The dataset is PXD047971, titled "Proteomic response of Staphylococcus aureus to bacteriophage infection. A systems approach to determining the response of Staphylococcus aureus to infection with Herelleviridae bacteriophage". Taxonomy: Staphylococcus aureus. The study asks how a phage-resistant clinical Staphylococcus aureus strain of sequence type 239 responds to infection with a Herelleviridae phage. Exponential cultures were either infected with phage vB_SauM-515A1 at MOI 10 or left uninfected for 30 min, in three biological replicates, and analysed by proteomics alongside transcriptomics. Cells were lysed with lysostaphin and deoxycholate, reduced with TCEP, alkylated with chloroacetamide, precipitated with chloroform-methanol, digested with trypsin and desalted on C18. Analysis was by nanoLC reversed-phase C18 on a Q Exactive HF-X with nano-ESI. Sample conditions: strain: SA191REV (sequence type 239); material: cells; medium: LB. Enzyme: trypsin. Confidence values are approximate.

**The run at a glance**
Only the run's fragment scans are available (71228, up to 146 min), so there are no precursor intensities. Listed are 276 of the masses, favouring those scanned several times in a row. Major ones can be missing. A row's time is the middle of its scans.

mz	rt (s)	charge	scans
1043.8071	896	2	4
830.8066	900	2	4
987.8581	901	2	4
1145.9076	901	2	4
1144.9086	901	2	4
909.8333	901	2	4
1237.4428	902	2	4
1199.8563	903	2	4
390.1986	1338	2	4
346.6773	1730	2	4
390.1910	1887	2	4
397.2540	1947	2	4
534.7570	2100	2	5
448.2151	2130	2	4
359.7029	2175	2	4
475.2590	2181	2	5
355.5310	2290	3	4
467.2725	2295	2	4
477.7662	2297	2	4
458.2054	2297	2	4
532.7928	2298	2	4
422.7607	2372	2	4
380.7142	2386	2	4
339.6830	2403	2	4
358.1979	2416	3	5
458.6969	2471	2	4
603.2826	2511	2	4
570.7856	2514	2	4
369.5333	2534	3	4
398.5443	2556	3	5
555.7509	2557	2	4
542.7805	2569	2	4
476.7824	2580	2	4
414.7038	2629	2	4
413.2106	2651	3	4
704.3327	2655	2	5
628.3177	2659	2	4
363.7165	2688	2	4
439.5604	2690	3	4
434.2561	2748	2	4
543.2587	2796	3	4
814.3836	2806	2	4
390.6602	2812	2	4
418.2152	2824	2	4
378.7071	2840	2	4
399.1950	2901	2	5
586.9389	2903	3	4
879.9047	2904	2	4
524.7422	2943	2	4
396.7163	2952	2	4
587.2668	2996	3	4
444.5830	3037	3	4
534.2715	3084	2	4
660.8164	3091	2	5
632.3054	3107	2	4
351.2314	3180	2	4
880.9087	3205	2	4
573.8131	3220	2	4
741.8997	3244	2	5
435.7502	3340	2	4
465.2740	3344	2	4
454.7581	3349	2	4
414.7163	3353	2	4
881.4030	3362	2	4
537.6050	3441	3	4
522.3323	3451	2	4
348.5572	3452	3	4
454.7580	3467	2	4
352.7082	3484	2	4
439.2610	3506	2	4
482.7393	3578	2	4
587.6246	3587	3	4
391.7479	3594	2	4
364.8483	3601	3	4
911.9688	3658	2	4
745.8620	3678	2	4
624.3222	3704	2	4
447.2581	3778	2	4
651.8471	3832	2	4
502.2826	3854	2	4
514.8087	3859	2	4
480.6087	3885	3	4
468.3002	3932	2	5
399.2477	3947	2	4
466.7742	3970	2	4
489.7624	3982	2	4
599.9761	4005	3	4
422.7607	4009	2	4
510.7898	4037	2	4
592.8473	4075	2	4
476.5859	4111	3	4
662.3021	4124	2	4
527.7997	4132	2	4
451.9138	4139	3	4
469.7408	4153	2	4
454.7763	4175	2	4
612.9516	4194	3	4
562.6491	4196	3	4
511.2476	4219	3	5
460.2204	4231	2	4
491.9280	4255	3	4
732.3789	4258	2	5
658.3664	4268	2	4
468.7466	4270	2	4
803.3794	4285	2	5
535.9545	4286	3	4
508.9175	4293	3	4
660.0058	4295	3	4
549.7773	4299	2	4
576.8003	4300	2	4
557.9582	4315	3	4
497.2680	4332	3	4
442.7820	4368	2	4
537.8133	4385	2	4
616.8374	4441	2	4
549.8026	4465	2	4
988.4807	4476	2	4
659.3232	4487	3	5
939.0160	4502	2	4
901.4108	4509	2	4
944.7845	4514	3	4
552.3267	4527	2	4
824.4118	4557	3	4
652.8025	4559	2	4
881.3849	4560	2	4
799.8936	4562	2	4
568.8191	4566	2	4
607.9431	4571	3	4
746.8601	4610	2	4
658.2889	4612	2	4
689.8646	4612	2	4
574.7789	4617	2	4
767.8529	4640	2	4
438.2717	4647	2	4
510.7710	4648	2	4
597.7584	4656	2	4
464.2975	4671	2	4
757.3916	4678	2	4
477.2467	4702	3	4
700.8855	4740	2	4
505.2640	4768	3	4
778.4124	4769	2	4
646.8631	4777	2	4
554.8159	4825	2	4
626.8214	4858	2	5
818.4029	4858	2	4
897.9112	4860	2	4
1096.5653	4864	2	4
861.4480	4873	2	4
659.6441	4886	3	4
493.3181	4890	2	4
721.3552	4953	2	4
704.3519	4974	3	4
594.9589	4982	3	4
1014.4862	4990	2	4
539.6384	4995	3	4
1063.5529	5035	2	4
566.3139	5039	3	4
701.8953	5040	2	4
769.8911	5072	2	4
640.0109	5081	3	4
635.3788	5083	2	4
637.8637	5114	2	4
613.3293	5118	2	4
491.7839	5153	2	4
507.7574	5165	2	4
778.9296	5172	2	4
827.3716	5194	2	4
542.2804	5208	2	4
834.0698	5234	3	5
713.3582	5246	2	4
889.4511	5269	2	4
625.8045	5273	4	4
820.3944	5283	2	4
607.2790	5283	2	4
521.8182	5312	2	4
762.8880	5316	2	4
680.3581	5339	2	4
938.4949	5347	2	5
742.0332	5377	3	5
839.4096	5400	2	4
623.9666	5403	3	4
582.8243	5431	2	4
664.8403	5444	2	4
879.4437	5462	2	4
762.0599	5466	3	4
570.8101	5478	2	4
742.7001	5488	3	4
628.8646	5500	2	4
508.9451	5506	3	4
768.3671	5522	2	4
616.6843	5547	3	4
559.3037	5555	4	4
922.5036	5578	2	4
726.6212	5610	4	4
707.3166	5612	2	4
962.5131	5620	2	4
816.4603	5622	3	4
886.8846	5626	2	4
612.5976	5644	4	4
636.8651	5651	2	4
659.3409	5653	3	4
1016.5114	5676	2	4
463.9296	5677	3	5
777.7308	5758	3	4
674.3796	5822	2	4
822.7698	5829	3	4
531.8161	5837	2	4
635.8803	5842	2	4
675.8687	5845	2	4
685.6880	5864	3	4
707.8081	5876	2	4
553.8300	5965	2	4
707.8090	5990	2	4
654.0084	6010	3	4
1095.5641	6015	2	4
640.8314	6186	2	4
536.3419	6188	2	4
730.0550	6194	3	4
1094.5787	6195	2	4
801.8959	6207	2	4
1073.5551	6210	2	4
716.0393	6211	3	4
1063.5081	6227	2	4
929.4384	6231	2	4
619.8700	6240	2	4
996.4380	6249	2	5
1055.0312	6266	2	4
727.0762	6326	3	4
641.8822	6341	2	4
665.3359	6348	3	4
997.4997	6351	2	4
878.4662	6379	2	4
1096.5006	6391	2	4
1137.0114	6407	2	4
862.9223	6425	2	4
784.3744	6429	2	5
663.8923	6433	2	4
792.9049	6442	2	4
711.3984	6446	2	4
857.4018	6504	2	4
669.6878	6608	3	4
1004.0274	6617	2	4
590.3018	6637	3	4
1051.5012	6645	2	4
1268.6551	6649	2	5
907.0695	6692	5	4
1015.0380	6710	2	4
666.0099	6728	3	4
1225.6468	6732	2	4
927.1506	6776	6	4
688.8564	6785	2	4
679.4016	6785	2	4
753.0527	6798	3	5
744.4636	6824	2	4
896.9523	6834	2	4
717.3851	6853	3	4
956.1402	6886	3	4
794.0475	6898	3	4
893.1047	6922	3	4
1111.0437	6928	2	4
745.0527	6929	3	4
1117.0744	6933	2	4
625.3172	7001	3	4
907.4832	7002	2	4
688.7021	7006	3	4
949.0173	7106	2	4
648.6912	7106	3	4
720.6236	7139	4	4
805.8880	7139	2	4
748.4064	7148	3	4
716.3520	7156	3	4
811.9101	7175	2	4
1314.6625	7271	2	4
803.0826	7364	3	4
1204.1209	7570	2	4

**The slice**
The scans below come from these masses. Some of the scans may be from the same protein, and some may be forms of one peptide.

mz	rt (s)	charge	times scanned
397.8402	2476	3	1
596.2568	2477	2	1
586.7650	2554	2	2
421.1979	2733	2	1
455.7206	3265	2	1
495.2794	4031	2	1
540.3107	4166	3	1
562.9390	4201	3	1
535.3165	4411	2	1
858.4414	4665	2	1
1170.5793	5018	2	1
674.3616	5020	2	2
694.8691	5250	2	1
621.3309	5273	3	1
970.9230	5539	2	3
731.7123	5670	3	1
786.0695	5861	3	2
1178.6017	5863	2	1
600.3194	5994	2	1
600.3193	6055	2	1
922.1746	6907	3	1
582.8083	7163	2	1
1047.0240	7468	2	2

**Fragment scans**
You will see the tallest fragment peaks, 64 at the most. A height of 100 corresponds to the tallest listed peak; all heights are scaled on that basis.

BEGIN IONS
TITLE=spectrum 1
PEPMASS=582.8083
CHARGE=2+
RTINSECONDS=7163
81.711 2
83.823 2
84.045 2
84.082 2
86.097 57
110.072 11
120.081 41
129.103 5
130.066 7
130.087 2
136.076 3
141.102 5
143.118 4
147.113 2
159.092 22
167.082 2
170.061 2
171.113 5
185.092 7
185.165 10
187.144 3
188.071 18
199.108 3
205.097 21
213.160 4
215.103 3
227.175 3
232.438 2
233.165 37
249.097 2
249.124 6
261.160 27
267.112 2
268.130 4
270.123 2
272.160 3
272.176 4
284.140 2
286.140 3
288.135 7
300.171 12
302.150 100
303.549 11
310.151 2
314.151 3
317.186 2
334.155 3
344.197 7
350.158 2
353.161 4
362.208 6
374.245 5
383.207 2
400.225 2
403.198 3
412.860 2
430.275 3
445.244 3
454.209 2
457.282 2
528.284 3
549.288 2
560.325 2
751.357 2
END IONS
Ion assignments: 86.10 (imm(L/I)), 120.08 (imm(F)), 159.09 (imm(W)), 171.11 (internal TP-CO), 199.11 (internal TP), 205.10 (y1), 227.18 (internal II), 233.17 (a2), 261.16 (b2), 270.12 (internal WT-H2O), 272.18 (internal IW-CO), 284.14 (y2-H2O), 288.14 (internal WT), 300.17 (internal IW), 302.15 (y2), 374.25 (b3), 403.20 (y3), 560.33 (b4)
Matches:
#1 FIIWTTTPW [0.99]

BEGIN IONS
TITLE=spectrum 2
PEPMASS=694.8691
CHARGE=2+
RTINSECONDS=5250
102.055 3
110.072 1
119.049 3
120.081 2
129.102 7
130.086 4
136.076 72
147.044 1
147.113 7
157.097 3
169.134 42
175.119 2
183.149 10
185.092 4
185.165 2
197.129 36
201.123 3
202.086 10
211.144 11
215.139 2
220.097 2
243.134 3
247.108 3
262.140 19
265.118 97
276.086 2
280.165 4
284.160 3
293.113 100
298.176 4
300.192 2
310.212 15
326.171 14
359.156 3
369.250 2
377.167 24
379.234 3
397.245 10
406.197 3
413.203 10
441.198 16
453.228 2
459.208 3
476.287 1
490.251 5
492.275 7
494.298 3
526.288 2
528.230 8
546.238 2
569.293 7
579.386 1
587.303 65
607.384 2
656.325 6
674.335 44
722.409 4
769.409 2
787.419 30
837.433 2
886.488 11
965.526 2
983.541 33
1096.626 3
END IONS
Ion assignments: 102.06 (imm(E)), 129.10 (y1-H2O), 130.09 (y1-NH3), 136.08 (imm(Y)), 147.11 (y1), 157.10 (internal SP-CO), 169.13 (internal PV-CO), 183.15 (internal LP-CO), 185.09 (internal SP), 197.13 (internal PV), 201.12 (internal IS), 211.14 (internal LP), 215.14 (internal EL-CO), 243.13 (internal EL), 262.14 (y2), 265.12 (a2), 280.17 (internal ISP-H2O), 293.11 (b2), 298.18 (internal ISP), 300.19 (internal VIS), 310.21 (internal LPV), 326.17 (internal PID), 359.16 (y3-H2O), 377.17 (y3), 397.25 (internal PVIS), 406.20 (b3), 413.20 (internal SPID), 441.20 (internal PIDD), 490.25 (y4), 492.28 (y9 2+), 494.30 (internal PVISP), 569.29 (y5-H2O), 587.30 (y5), 607.38 (internal PVISPI), 656.33 (y6-H2O), 674.34 (y6), 769.41 (y7-H2O), 787.42 (y7), 886.49 (y8), 965.53 (y9-H2O), 983.54 (y9), 1096.63 (y10)
Matches:
#1 YELPVISPIDDK [0.99]

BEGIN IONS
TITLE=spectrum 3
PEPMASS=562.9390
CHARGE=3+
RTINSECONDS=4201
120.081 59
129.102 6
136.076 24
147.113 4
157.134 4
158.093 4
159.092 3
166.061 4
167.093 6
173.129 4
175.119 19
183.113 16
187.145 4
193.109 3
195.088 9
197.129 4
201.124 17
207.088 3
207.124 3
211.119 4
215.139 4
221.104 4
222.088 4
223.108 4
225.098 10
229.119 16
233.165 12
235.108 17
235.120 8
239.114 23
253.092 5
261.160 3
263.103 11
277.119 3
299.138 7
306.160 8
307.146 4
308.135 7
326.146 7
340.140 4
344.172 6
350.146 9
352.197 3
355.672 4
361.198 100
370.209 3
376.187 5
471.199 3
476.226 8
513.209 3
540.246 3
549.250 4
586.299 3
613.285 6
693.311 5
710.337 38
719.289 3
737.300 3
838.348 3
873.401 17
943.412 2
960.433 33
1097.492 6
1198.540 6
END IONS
Ion assignments: 120.08 (imm(F)), 136.08 (imm(Y)), 158.09 (y1-NH3), 159.09 (imm(W)), 175.12 (y1), 187.15 (internal IT-CO), 197.13 (internal IT-H2O), 201.12 (a2), 207.09 (internal HS-H2O), 207.12 (internal PH-CO), 211.12 (internal TH-CO), 215.14 (internal IT), 221.10 (internal TH-H2O), 225.10 (internal HS), 229.12 (b2), 233.17 (internal FI-CO), 235.11 (internal DF-CO), 235.12 (internal PH), 239.11 (internal TH), 253.09 (internal HD), 261.16 (internal FI), 263.10 (internal DF), 307.15 (y4 2+), 308.14 (internal THS-H2O), 326.15 (internal THS), 344.17 (y2-NH3), 350.15 (internal PHD), 352.20 (internal ITH), 355.67 (y5 2+), 361.20 (y2), 376.19 (b3), 476.23 (y3), 513.21 (internal YPHD), 540.25 (y8-H2O 2+), 549.25 (y8 2+), 613.29 (y4), 693.31 (y5-NH3), 710.34 (y5), 873.40 (y6), 943.41 (y7-NH3), 960.43 (y7), 1097.49 (y8), 1198.54 (y9)
Matches:
#1 LDFITHSYPHDWR [0.99]

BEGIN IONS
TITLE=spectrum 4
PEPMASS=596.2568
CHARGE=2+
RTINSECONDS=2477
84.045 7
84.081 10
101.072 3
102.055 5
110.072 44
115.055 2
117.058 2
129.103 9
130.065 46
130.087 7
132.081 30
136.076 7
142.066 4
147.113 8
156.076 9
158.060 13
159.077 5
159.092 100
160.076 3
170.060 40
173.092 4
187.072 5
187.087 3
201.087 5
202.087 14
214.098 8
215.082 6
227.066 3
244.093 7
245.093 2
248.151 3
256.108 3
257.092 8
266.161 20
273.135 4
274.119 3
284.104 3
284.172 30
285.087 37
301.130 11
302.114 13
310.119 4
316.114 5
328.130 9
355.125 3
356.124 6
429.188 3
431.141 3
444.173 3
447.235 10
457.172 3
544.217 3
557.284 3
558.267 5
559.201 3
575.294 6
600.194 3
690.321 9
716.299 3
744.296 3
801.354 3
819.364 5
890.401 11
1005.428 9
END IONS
Ion assignments: 84.05 (imm(E-H2O)), 84.08 (imm(K-NH3)), 101.07 (imm(Q)), 102.06 (imm(E)), 110.07 (imm(H)), 129.10 (y1-H2O), 130.09 (y1-NH3), 136.08 (imm(Y)), 147.11 (y1), 159.08 (internal DA-CO), 159.09 (imm(W)), 173.09 (internal AE-CO), 187.07 (internal DA), 201.09 (internal AE), 244.09 (internal DQ), 266.16 (y2-H2O), 273.14 (internal YH-CO), 274.12 (a2), 284.10 (b2-H2O), 284.17 (y2), 301.13 (internal YH), 302.11 (b2), 316.11 (internal DAE), 429.19 (internal QYH), 431.14 (internal DAED), 444.17 (internal AEDQ), 447.24 (y3), 544.22 (internal DQYH), 557.28 (y4-H2O), 558.27 (y4-NH3), 575.29 (y4), 690.32 (y5), 801.35 (y6-H2O), 819.36 (y6), 890.40 (y7), 1005.43 (y8)
Matches:
#1 WDAEDQYHK [0.99]

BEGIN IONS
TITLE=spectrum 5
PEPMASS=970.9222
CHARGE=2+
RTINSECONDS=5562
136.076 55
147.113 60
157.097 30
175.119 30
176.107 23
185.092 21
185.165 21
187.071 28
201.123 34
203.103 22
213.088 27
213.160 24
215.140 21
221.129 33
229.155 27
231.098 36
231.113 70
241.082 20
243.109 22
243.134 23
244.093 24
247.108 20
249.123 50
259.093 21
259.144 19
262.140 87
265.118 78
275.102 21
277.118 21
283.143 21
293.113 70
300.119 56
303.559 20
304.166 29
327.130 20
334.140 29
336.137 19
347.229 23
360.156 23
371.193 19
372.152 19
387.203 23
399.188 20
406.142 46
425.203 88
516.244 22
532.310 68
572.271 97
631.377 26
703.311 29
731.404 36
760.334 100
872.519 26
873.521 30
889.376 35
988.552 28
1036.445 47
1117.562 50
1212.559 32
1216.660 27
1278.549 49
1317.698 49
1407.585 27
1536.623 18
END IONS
Ion assignments: 136.08 (imm(Y)), 147.11 (y1), 157.10 (b2), 243.11 (internal GGQ), 244.09 (internal EGG), 262.14 (y2), 304.17 (b3), 334.14 (internal FEG), 336.14 (internal GMF), 372.15 (internal EGGQ), 387.20 (b4-H2O), 425.20 (y3), 516.24 (b5-H2O), 572.27 (y4), 703.31 (y5), 760.33 (y6), 889.38 (y7), 1036.45 (y8), 1278.55 (y11), 1407.59 (y12), 1536.62 (y13)
Matches:
#1 GVFTEEGGQFEGMFYDK [0.99]

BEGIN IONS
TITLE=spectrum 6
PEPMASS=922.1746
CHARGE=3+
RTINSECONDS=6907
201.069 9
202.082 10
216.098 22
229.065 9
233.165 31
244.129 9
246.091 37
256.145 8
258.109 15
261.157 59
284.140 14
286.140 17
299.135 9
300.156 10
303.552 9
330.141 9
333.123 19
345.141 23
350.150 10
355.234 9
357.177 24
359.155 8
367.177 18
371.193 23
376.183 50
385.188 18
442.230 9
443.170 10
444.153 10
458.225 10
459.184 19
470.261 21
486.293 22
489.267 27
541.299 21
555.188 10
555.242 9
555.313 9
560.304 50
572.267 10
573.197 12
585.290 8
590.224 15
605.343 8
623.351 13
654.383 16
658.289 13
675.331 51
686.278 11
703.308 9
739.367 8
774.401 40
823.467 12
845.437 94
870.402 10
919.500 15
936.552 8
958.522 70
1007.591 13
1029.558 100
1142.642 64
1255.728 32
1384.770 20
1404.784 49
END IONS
Ion assignments: 233.17 (a2), 261.16 (b2), 486.29 (y4), 605.34 (y5-H2O), 623.35 (y5), 823.47 (y7), 936.55 (y8), 1007.59 (y9), 1404.78 (y13)
Matches:
#1 FIIWTTTPWTIPSNVAITVHPELK [0.90]
Probable co-eluting peptide: MNSQELLAIAVDAIDNK, 2+, precursor 922.97. Ions: 246.09 (b2), 333.12 (b3), 376.18 (y3), 489.27 (y4), 560.30 (y5), 590.22 (b5), 675.33 (y6), 703.31 (b6), 774.40 (y7), 845.44 (y8), 958.52 (y9), 1029.56 (y10), 1142.64 (y11), 1255.73 (y12), 1384.77 (y13)

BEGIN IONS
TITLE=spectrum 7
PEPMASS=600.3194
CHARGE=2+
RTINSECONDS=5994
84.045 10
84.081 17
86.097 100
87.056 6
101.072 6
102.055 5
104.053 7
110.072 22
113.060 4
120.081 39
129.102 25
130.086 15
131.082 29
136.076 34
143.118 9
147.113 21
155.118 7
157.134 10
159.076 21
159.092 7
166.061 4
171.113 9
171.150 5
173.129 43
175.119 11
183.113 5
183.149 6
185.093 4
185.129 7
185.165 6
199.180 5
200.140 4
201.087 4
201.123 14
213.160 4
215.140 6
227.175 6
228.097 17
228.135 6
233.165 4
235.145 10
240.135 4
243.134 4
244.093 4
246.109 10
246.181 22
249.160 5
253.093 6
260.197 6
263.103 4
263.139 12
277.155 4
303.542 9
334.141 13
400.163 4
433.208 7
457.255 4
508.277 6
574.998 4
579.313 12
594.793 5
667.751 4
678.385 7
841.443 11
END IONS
Ion assignments: 84.08 (imm(K-NH3)), 86.10 (imm(L/I)), 120.08 (imm(F)), 129.10 (y1-H2O), 130.09 (y1-NH3), 131.08 (a2), 136.08 (imm(Y)), 143.12 (internal VA-CO), 147.11 (y1), 159.08 (b2), 171.11 (internal VA), 173.13 (internal SI-CO), 183.11 (internal SI-H2O), 201.12 (internal SI), 228.10 (b3-H2O), 235.15 (internal YV-CO), 246.11 (b3), 246.18 (y2), 249.16 (internal IY-CO), 263.10 (internal FD), 263.14 (internal YV), 277.16 (internal IY), 334.14 (internal AFD), 433.21 (internal VAFD), 508.28 (y4), 579.31 (y5), 678.39 (y6), 841.44 (y7)
Matches:
#1 SASIYVAFDVK [0.99]

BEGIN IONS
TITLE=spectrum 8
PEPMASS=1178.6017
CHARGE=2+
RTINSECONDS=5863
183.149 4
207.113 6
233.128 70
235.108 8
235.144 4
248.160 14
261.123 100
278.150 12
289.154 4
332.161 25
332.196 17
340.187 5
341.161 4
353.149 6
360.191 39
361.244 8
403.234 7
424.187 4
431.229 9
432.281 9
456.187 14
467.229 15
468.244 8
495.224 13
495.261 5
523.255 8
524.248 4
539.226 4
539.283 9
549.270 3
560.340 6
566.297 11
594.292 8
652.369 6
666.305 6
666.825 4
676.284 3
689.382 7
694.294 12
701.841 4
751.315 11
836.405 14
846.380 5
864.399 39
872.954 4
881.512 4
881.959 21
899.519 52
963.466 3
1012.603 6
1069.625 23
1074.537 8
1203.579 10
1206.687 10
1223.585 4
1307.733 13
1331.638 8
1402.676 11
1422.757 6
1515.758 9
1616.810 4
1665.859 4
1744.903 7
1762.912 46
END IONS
Ion assignments: 207.11 (a2), 235.11 (b2), 248.16 (y2), 332.16 (b3), 340.19 (internal PIE), 341.16 (internal PGW), 360.19 (internal PYV), 361.24 (y3), 431.23 (internal APYV), 432.28 (y4), 456.19 (internal PGWD), 467.23 (a4), 468.24 (internal PIEQ), 495.22 (b4), 539.28 (internal PIEQA), 560.34 (y5), 566.30 (a5), 594.29 (b5), 652.37 (internal PIEQAL), 689.38 (y6), 694.29 (internal PGWDTH), 872.95 (y16-H2O 2+), 881.51 (y8-H2O), 881.96 (y16 2+), 899.52 (y8), 1012.60 (y9), 1069.63 (y10), 1206.69 (y11), 1307.73 (y12), 1422.76 (y13), 1665.86 (y15), 1744.90 (y16-H2O), 1762.91 (y16)
Matches:
#1 YAPYVPGWDTHGLPIEQALTK [0.99]

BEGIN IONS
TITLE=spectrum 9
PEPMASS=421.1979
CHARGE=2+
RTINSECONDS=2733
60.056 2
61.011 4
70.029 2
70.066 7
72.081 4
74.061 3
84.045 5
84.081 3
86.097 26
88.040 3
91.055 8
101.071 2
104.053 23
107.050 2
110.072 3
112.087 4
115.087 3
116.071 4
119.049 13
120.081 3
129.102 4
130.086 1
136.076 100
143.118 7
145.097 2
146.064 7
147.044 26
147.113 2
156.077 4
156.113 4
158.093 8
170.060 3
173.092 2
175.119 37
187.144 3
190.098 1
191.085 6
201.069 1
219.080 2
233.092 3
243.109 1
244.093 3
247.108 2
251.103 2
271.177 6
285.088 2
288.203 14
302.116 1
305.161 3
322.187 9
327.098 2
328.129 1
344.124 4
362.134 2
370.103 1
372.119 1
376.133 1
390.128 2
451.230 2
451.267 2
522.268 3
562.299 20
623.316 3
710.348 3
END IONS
Ion assignments: 74.06 (imm(T)), 84.05 (imm(E-H2O)), 104.05 (imm(M)), 112.09 (imm(R-NH3)), 120.08 (imm(F)), 158.09 (y1-NH3), 175.12 (y1), 191.09 (a2), 201.07 (b2-H2O), 219.08 (b2), 302.12 (b3-H2O), 305.16 (y2-NH3), 322.19 (y2), 451.23 (y3), 522.27 (y4), 623.32 (y5), 710.35 (y6)
Matches:
#1 MSTAEFR [0.99]

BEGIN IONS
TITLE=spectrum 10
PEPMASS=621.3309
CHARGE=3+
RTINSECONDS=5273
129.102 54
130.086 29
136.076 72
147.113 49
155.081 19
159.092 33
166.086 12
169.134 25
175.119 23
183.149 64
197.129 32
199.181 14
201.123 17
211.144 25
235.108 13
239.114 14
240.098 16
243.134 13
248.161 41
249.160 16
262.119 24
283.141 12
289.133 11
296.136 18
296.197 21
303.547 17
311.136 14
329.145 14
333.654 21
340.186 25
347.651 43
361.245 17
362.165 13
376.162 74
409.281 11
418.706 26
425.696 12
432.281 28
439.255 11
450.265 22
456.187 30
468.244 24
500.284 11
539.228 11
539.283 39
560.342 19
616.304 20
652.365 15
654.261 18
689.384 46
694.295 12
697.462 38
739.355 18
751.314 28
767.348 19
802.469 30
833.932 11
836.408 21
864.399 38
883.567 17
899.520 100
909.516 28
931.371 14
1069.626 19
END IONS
Against scan 8, the neutral mass is about 494.22 Da lighter. Shared peaks include scan 8's y2, y3, y4, y5, y6, y8 and y10.
Ion assignments: 129.10 (y1-H2O), 130.09 (y1-NH3), 147.11 (y1), 159.09 (imm(W)), 169.13 (a2), 197.13 (b2), 248.16 (y2), 296.14 (internal THG), 311.14 (internal EQA-H2O), 329.15 (internal EQA), 340.19 (internal PIE), 361.25 (y3), 425.70 (b8 2+), 432.28 (y4), 450.27 (y8 2+), 456.19 (internal PGWD), 468.24 (internal PIEQ), 539.28 (internal PIEQA), 560.34 (y5), 652.37 (internal PIEQAL), 689.38 (y6), 694.30 (internal PGWDTH), 802.47 (y7), 899.52 (y8), 1069.63 (y10)
Matches:
#1 VPGWDTHGLPIEQALTK [0.99]

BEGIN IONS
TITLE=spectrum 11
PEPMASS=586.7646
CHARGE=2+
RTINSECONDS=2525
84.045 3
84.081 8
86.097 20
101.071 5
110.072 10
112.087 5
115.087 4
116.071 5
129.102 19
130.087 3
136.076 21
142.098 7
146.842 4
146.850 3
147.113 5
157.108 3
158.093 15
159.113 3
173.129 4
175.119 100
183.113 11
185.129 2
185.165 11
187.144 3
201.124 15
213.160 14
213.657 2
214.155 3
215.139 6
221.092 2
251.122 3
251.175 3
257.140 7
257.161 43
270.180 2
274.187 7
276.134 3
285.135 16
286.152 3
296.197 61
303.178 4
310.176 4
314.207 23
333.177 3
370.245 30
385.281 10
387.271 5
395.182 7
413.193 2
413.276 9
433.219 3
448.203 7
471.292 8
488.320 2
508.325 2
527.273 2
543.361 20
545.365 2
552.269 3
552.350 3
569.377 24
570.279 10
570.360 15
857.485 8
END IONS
Ion assignments: 84.05 (imm(E-H2O)), 84.08 (imm(K-NH3)), 101.07 (imm(Q)), 129.10 (y1-H2O), 130.09 (y1-NH3), 136.08 (imm(Y)), 147.11 (y1), 221.09 (b2), 333.18 (y3), 448.20 (y4)
Matches:
#1 YGQYNVDGEK [0.90]

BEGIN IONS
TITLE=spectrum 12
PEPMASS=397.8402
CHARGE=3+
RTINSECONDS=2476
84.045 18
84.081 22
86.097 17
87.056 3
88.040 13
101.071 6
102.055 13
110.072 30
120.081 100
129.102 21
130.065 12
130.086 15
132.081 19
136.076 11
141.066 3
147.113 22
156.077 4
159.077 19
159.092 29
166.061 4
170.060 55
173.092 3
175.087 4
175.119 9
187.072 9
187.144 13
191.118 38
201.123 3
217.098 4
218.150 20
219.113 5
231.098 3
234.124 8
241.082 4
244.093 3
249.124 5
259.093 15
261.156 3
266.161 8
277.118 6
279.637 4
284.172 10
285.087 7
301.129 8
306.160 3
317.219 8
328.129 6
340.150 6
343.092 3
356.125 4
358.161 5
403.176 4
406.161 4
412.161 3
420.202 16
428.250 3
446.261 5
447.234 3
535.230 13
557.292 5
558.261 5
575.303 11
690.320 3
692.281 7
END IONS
The same neutral mass as scan 4, at another charge and at about the same time. Shared peaks include scan 4's y1, y2, y3 and y5.
Ion assignments: 84.05 (imm(E-H2O)), 84.08 (imm(K-NH3)), 88.04 (imm(D)), 101.07 (imm(Q)), 102.06 (imm(E)), 110.07 (imm(H)), 129.10 (y1-H2O), 130.09 (y1-NH3), 136.08 (imm(Y)), 147.11 (y1), 159.09 (imm(W)), 266.16 (y2-H2O), 279.64 (y4-NH3 2+), 284.17 (y2), 447.23 (y3), 558.26 (y4-NH3), 690.32 (y5)
Matches:
#1 WDAEDQYHK [0.99]

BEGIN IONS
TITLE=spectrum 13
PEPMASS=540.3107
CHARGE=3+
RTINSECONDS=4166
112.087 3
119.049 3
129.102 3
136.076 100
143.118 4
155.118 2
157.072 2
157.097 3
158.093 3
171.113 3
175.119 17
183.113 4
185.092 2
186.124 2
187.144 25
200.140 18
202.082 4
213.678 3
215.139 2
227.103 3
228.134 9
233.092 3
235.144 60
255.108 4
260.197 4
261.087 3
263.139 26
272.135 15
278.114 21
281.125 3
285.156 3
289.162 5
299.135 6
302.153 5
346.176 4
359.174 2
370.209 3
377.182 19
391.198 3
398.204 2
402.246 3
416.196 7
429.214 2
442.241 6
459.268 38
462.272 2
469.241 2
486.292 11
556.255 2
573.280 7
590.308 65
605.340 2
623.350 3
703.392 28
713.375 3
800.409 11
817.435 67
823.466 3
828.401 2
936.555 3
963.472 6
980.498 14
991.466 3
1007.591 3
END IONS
Compared with scan 6, the neutral mass is about 1145.59 Da lighter. Recurring here: that scan's y4, y5, y7, y8 and y9.
Ion assignments: 129.10 (y1-H2O), 187.14 (a2), 215.14 (b2), 260.20 (y2), 486.29 (y4), 605.34 (y5-H2O), 623.35 (y5), 823.47 (y7), 936.56 (y8), 1007.59 (y9)
Matches:
#1 TIPSNVAITVHPELK [0.90]

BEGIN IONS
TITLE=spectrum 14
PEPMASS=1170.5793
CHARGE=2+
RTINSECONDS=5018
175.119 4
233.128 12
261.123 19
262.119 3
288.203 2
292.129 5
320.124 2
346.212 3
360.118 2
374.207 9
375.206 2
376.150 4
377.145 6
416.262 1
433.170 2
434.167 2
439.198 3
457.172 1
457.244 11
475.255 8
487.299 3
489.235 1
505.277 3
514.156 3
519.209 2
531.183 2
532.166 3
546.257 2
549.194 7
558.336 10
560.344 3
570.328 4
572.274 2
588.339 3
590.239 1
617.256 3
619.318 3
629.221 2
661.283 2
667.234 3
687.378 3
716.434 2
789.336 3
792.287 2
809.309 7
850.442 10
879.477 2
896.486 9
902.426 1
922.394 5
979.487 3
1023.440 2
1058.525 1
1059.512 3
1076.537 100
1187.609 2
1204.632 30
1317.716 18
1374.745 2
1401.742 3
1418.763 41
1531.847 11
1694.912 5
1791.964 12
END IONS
Ion assignments: 175.12 (y1), 233.13 (internal PY-CO), 261.12 (internal PY), 262.12 (internal FN), 288.20 (y2), 292.13 (a3), 320.12 (b3), 374.21 (internal PYI), 376.15 (internal DPY), 377.15 (internal DFN), 416.26 (y3), 434.17 (b4), 475.26 (internal PYIT), 487.30 (y4), 489.24 (internal DPYI), 519.21 (internal PEYE), 531.18 (b5-H2O), 532.17 (b5-NH3), 549.19 (b5), 558.34 (y5), 588.34 (internal PYITL), 629.22 (b6-NH3), 661.28 (internal PEYEAA), 687.38 (y6), 716.43 (internal PYITLK), 792.29 (b7-NH3), 809.31 (b7), 850.44 (y7), 896.49 (y15 2+), 922.39 (b8), 979.49 (y8), 1023.44 (b9), 1058.53 (y9-H2O), 1059.51 (y9-NH3), 1076.54 (y9), 1187.61 (y10-NH3), 1204.63 (y10), 1317.72 (y11), 1401.74 (y12-NH3), 1418.76 (y12), 1531.85 (y13), 1694.91 (y14), 1791.96 (y15)
Matches:
#1 GDFNDPYITLKPEYEAAQIR [0.99]

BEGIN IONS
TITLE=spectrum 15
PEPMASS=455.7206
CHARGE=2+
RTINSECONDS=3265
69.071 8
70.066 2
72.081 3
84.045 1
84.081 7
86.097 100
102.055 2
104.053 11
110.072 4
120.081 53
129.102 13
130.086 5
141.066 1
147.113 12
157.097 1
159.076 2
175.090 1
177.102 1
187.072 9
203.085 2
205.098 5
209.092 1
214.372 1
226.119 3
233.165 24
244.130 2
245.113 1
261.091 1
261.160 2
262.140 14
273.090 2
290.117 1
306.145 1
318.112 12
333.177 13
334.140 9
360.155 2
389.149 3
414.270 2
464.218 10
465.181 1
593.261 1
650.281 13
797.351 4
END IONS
Ion assignments: 84.05 (imm(E-H2O)), 84.08 (imm(K-NH3)), 86.10 (imm(L/I)), 102.06 (imm(E)), 104.05 (imm(M)), 120.08 (imm(F)), 129.10 (y1-H2O), 130.09 (y1-NH3), 147.11 (y1), 159.08 (internal GE-CO), 175.09 (internal MA-CO), 177.10 (internal FG-CO), 187.07 (internal GE), 203.09 (internal MA), 205.10 (internal FG), 233.17 (a2), 244.13 (y2-H2O), 245.11 (y2-NH3), 261.09 (internal EM), 261.16 (b2), 262.14 (y2), 318.11 (internal GEM), 333.18 (y3), 334.14 (internal FGE), 389.15 (internal GEMA), 464.22 (y4), 465.18 (internal FGEM), 593.26 (y5), 650.28 (y6), 797.35 (y7)
Matches:
#1 IFGEMADK [0.99]

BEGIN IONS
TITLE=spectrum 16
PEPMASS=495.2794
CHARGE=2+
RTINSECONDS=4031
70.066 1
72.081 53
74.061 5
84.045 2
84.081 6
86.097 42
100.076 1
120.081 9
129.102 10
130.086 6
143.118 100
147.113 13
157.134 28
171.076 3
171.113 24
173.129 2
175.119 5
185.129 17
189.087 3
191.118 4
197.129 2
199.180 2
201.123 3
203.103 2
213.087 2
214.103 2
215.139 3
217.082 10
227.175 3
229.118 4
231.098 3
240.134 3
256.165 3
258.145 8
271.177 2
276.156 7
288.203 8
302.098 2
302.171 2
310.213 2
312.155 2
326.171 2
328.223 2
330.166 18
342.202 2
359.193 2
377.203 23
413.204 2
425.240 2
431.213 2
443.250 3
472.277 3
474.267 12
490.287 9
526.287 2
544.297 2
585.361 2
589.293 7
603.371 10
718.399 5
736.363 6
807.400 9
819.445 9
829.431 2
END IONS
Ion assignments: 72.08 (imm(V)), 74.06 (imm(T)), 84.05 (imm(E-H2O)), 84.08 (imm(K-NH3)), 86.10 (imm(L/I)), 129.10 (y1-H2O), 130.09 (y1-NH3), 143.12 (a2), 147.11 (y1), 171.11 (b2), 173.13 (internal VT-CO), 189.09 (internal TD-CO), 197.13 (internal LT-H2O), 199.18 (internal LL-CO), 201.12 (internal VT), 203.10 (internal TE-CO), 213.09 (internal TE-H2O), 215.14 (internal LT), 217.08 (internal TD), 227.18 (internal LL), 229.12 (internal DL), 231.10 (internal TE), 258.15 (y2-H2O), 276.16 (y2), 310.21 (internal LLT-H2O), 312.16 (internal TDL-H2O), 328.22 (internal LLT), 330.17 (internal TDL), 342.20 (internal DLL), 359.19 (y3-H2O), 377.20 (y3), 443.25 (internal TDLL), 472.28 (y4-H2O), 490.29 (y4), 585.36 (y5-H2O), 603.37 (y5), 718.40 (y6), 819.45 (y7)
Matches:
#1 AVTDLLTEK [0.99]
Probable co-eluting peptide: ALAFDGEIR, 2+, precursor 496.26. Ions: 175.12 (y1), 185.13 (b2), 256.17 (b3), 288.20 (y2), 474.27 (y4), 589.29 (y5), 736.36 (y6), 807.40 (y7)

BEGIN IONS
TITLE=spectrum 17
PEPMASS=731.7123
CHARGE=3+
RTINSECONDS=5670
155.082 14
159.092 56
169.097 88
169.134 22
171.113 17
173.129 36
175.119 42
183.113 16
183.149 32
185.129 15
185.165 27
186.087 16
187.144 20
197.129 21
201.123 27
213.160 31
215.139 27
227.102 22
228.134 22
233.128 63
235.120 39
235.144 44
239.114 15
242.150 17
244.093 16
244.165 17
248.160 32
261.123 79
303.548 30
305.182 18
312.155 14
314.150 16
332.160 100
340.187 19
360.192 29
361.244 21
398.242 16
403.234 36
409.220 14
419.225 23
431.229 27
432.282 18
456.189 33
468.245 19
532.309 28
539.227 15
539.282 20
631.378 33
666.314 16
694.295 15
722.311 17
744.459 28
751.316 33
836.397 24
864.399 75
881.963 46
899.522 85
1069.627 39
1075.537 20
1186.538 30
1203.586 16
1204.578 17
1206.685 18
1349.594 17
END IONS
Relative to scan 8, this peptide measures about 163.07 Da lighter. Recurring here: scan 8's y2, y3, y4, y8, y10, y11 and y16 2+. Shifted by that mass: scan 8's b5 to 431.23 (b4 here).
Ion assignments: 159.09 (imm(W)), 169.10 (b2), 248.16 (y2), 314.15 (b3-H2O), 332.16 (b3), 340.19 (internal PIE), 360.19 (internal PYV), 361.24 (y3), 403.23 (a4), 409.22 (internal THGL), 431.23 (b4), 432.28 (y4), 456.19 (internal PGWD), 468.25 (internal PIEQ), 539.28 (internal PIEQA), 694.30 (internal PGWDTH), 881.96 (y16 2+), 899.52 (y8), 1069.63 (y10), 1206.69 (y11)
Matches:
#1 APYVPGWDTHGLPIEQALTK [0.90]

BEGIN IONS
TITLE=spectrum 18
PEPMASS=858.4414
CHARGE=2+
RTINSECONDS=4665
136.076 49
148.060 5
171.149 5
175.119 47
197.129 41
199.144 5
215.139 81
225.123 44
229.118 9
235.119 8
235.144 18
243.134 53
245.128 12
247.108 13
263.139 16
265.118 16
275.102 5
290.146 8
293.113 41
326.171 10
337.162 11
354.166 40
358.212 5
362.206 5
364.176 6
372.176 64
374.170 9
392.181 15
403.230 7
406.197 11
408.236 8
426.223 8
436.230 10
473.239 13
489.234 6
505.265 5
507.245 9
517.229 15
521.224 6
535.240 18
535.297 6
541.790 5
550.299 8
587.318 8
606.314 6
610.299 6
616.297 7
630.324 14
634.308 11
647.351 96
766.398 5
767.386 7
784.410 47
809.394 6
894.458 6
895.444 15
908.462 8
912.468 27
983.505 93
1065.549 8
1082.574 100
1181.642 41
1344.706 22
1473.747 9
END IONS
Ion assignments: 136.08 (imm(Y)), 171.15 (internal VV-CO), 175.12 (y1), 199.14 (internal VV), 215.14 (a2), 225.12 (b2-H2O), 229.12 (internal LD), 235.12 (internal HP), 235.14 (internal YV-CO), 243.13 (b2), 245.13 (internal PF), 263.14 (internal YV), 265.12 (internal EY-CO), 275.10 (internal EY-H2O), 290.15 (y2), 293.11 (internal EY), 337.16 (internal AQH), 354.17 (b3-H2O), 358.21 (internal PFL), 362.21 (internal YVV), 372.18 (b3), 374.17 (internal EYV-H2O), 392.18 (internal EYV), 403.23 (y3), 406.20 (internal LEY), 436.23 (internal VAQH), 473.24 (internal PFLD), 505.27 (internal LEYV), 507.25 (a4), 517.23 (b4-H2O), 535.24 (b4), 541.79 (y9 2+), 550.30 (y4), 606.31 (a5), 616.30 (b5-H2O), 630.32 (y5-NH3), 634.31 (b5), 647.35 (y5), 766.40 (y6-H2O), 767.39 (y6-NH3), 784.41 (y6), 894.46 (y7-H2O), 895.44 (y7-NH3), 912.47 (y7), 983.51 (y8), 1065.55 (y9-NH3), 1082.57 (y9), 1181.64 (y10), 1344.71 (y11), 1473.75 (y12)
Matches:
#1 ELEYVVAQHPFLDR [0.99]

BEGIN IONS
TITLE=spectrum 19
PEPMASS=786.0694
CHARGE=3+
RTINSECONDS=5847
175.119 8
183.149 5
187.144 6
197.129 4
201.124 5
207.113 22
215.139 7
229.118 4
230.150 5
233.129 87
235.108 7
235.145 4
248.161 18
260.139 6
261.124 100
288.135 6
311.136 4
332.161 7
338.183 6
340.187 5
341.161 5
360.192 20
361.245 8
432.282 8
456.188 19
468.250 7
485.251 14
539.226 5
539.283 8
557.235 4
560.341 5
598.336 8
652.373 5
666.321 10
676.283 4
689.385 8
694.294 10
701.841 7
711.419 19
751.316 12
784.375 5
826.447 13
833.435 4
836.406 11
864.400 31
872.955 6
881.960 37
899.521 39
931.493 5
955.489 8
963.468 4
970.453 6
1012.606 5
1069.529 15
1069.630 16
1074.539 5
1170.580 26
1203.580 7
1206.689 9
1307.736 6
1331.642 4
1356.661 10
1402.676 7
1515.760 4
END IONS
Same neutral mass as scan 8, at another charge and at about the same time. Recurring here: scan 8's y5, y6, y8, y9, y10, y11, y12 and y16 2+.
Ion assignments: 207.11 (a2), 230.15 (y2-H2O), 235.11 (b2), 248.16 (y2), 332.16 (b3), 340.19 (internal PIE), 341.16 (internal PGW), 360.19 (internal PYV), 361.25 (y3), 432.28 (y4), 456.19 (internal PGWD), 539.28 (internal PIEQA), 557.24 (internal PGWDT), 560.34 (y5), 689.39 (y6), 694.29 (internal PGWDTH), 833.44 (y15 2+), 872.96 (y16-H2O 2+), 881.96 (y16 2+), 899.52 (y8), 931.49 (y17 2+), 1012.61 (y9), 1069.63 (y10), 1206.69 (y11), 1307.74 (y12)
Matches:
#1 YAPYVPGWDTHGLPIEQALTK [0.99]

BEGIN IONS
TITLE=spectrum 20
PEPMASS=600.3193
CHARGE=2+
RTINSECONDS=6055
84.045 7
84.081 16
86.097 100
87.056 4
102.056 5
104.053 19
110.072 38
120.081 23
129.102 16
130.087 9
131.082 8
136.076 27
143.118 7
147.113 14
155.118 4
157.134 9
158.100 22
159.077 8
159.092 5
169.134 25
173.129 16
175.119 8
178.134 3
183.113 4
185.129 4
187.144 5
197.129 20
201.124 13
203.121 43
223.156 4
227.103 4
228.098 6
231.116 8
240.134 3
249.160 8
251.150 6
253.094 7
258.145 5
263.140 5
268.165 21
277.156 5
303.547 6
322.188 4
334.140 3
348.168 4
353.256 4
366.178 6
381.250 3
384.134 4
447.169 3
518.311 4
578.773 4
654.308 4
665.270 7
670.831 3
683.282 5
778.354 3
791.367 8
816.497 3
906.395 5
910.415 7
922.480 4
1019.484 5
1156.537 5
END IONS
Ion assignments: 84.08 (imm(K-NH3)), 86.10 (imm(L/I)), 120.08 (imm(F)), 129.10 (y1-H2O), 130.09 (y1-NH3), 131.08 (a2), 136.08 (imm(Y)), 147.11 (y1), 159.08 (b2), 228.10 (b3-H2O), 334.14 (internal AFD)
Matches:
#1 SASIYVAFDVK [0.60]

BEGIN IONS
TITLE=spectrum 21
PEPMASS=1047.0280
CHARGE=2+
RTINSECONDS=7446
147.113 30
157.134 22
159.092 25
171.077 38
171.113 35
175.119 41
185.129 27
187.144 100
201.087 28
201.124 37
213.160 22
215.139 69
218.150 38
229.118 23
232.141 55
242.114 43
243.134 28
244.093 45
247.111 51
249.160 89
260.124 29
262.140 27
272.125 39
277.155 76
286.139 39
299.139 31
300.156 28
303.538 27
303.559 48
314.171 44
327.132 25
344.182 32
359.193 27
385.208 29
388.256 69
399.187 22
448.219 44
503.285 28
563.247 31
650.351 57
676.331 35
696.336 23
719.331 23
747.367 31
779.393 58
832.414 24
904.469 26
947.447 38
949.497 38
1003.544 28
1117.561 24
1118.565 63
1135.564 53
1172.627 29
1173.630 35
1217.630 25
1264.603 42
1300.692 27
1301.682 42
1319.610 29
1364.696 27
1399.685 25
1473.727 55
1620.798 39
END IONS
Ion assignments: 147.11 (y1), 159.09 (imm(W)), 249.16 (a2), 262.14 (y2), 272.13 (internal AEA), 277.16 (b2), 286.14 (internal DAV), 300.16 (internal VAE), 314.17 (internal IAE), 385.21 (internal IAEA), 448.22 (y3), 563.25 (y4), 676.33 (y5), 747.37 (y6), 947.45 (y8), 1117.56 (y10), 1319.61 (y12)
Matches:
#1 YIIAEALSDAVAEALDWDK [0.99]

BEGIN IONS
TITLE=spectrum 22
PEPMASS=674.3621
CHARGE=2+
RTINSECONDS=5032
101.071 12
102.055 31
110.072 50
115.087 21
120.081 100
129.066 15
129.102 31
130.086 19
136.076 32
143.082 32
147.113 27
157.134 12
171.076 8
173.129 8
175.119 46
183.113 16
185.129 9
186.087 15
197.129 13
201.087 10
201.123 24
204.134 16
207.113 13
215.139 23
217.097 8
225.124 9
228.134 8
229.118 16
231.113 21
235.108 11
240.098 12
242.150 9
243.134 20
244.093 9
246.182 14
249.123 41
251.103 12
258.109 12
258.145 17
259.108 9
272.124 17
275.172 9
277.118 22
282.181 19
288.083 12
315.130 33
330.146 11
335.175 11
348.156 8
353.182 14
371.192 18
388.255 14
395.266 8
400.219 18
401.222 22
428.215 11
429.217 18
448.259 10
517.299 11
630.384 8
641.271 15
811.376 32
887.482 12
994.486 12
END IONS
Ion assignments: 101.07 (imm(Q)), 102.06 (a1), 120.08 (imm(F)), 129.10 (y1-H2O), 130.09 (y1-NH3), 147.11 (y1), 249.12 (a2), 258.15 (y2-NH3), 259.11 (b2-H2O), 275.17 (y2), 277.12 (b2), 330.15 (b3-H2O), 348.16 (b3), 388.26 (y3), 517.30 (y4), 630.38 (y5), 887.48 (y7)
Matches:
#1 EFALEQIELQK [0.99]
Probable co-eluting peptide: AAEVEADVILMGK, 2+, precursor 673.35. Ions: 143.08 (b2), 204.13 (y2), 272.12 (b3), 335.18 (y3), 371.19 (b4), 448.26 (y4)

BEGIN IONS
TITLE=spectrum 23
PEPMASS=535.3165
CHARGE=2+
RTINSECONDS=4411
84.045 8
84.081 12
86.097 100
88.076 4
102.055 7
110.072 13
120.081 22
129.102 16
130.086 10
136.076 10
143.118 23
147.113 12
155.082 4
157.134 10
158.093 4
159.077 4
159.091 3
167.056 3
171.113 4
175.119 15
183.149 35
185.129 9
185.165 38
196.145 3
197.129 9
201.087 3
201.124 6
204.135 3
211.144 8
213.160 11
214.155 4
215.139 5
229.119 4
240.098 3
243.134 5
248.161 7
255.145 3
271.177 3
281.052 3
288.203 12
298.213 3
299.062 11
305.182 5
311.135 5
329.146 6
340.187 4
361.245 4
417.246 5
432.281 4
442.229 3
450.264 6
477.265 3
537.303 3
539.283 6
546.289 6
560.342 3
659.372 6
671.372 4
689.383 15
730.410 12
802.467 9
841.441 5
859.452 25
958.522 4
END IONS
Relative to scan 10, this peptide measures about 792.35 Da lighter. Recurring here: that scan's y1, y2, y3, y4, y5, y6, y7 and y8 2+.
Ion assignments: 84.05 (imm(E-H2O)), 84.08 (imm(K-NH3)), 86.10 (imm(L/I)), 102.06 (imm(E)), 129.10 (y1-H2O), 130.09 (y1-NH3), 143.12 (a2), 147.11 (y1), 171.11 (b2), 248.16 (y2), 311.14 (internal EQA-H2O), 329.15 (internal EQA), 340.19 (internal PIE), 361.25 (y3), 432.28 (y4), 442.23 (internal IEQA), 450.26 (y8 2+), 539.28 (internal PIEQA), 560.34 (y5), 671.37 (y6-H2O), 689.38 (y6), 802.47 (y7)
Matches:
#1 GLPIEQALTK [0.99]

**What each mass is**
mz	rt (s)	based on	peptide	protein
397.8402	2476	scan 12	WDAEDQYHK	ileS
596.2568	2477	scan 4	WDAEDQYHK	ileS
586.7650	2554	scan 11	YGQYNVDGEK	ileS (or a close relative)
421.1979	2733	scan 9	MSTAEFR	ileS
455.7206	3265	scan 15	IFGEMADK	ileS
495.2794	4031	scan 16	AVTDLLTEK	ileS
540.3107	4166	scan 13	TIPSNVAITVHPELK	ileS
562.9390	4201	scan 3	LDFITHSYPHDWR	ileS
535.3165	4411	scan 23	GLPIEQALTK	ileS
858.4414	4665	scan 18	ELEYVVAQHPFLDR	ileS
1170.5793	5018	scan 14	GDFNDPYITLKPEYEAAQIR	ileS
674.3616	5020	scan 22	EFALEQIELQK	ileS
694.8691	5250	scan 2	YELPVISPIDDK	ileS
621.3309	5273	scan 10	VPGWDTHGLPIEQALTK	ileS
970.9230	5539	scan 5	GVFTEEGGQFEGMFYDK	ileS
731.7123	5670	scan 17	APYVPGWDTHGLPIEQALTK	ileS
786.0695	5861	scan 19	YAPYVPGWDTHGLPIEQALTK	ileS
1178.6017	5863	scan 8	YAPYVPGWDTHGLPIEQALTK	ileS
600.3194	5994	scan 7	SASIYVAFDVK	ileS
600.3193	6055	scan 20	SASIYVAFDVK (uncertain)	ileS, if the peptide is right
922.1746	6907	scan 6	FIIWTTTPWTIPSNVAITVHPELK	ileS
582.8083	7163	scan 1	FIIWTTTPW	ileS
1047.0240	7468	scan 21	YIIAEALSDAVAEALDWDK	ileS

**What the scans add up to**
- Scans 1, 2, 3, 4, 5, 6, 7, 8, 9, 10, 11, 12, 13, 14, 15, 16, 17, 18, 19, 21, 22 and 23: 20 peptides of Isoleucine--tRNA ligase (ileS, P67508). These scans cover residues 31-39, 87-107, 115-121, 126-136, 146-173, 205-215, 227-279, 292-305, 341-369, 373-381 and 387-399 of its 917 residues. 1 of the peptides could also come from a close relative. Scan 20 may belong here too.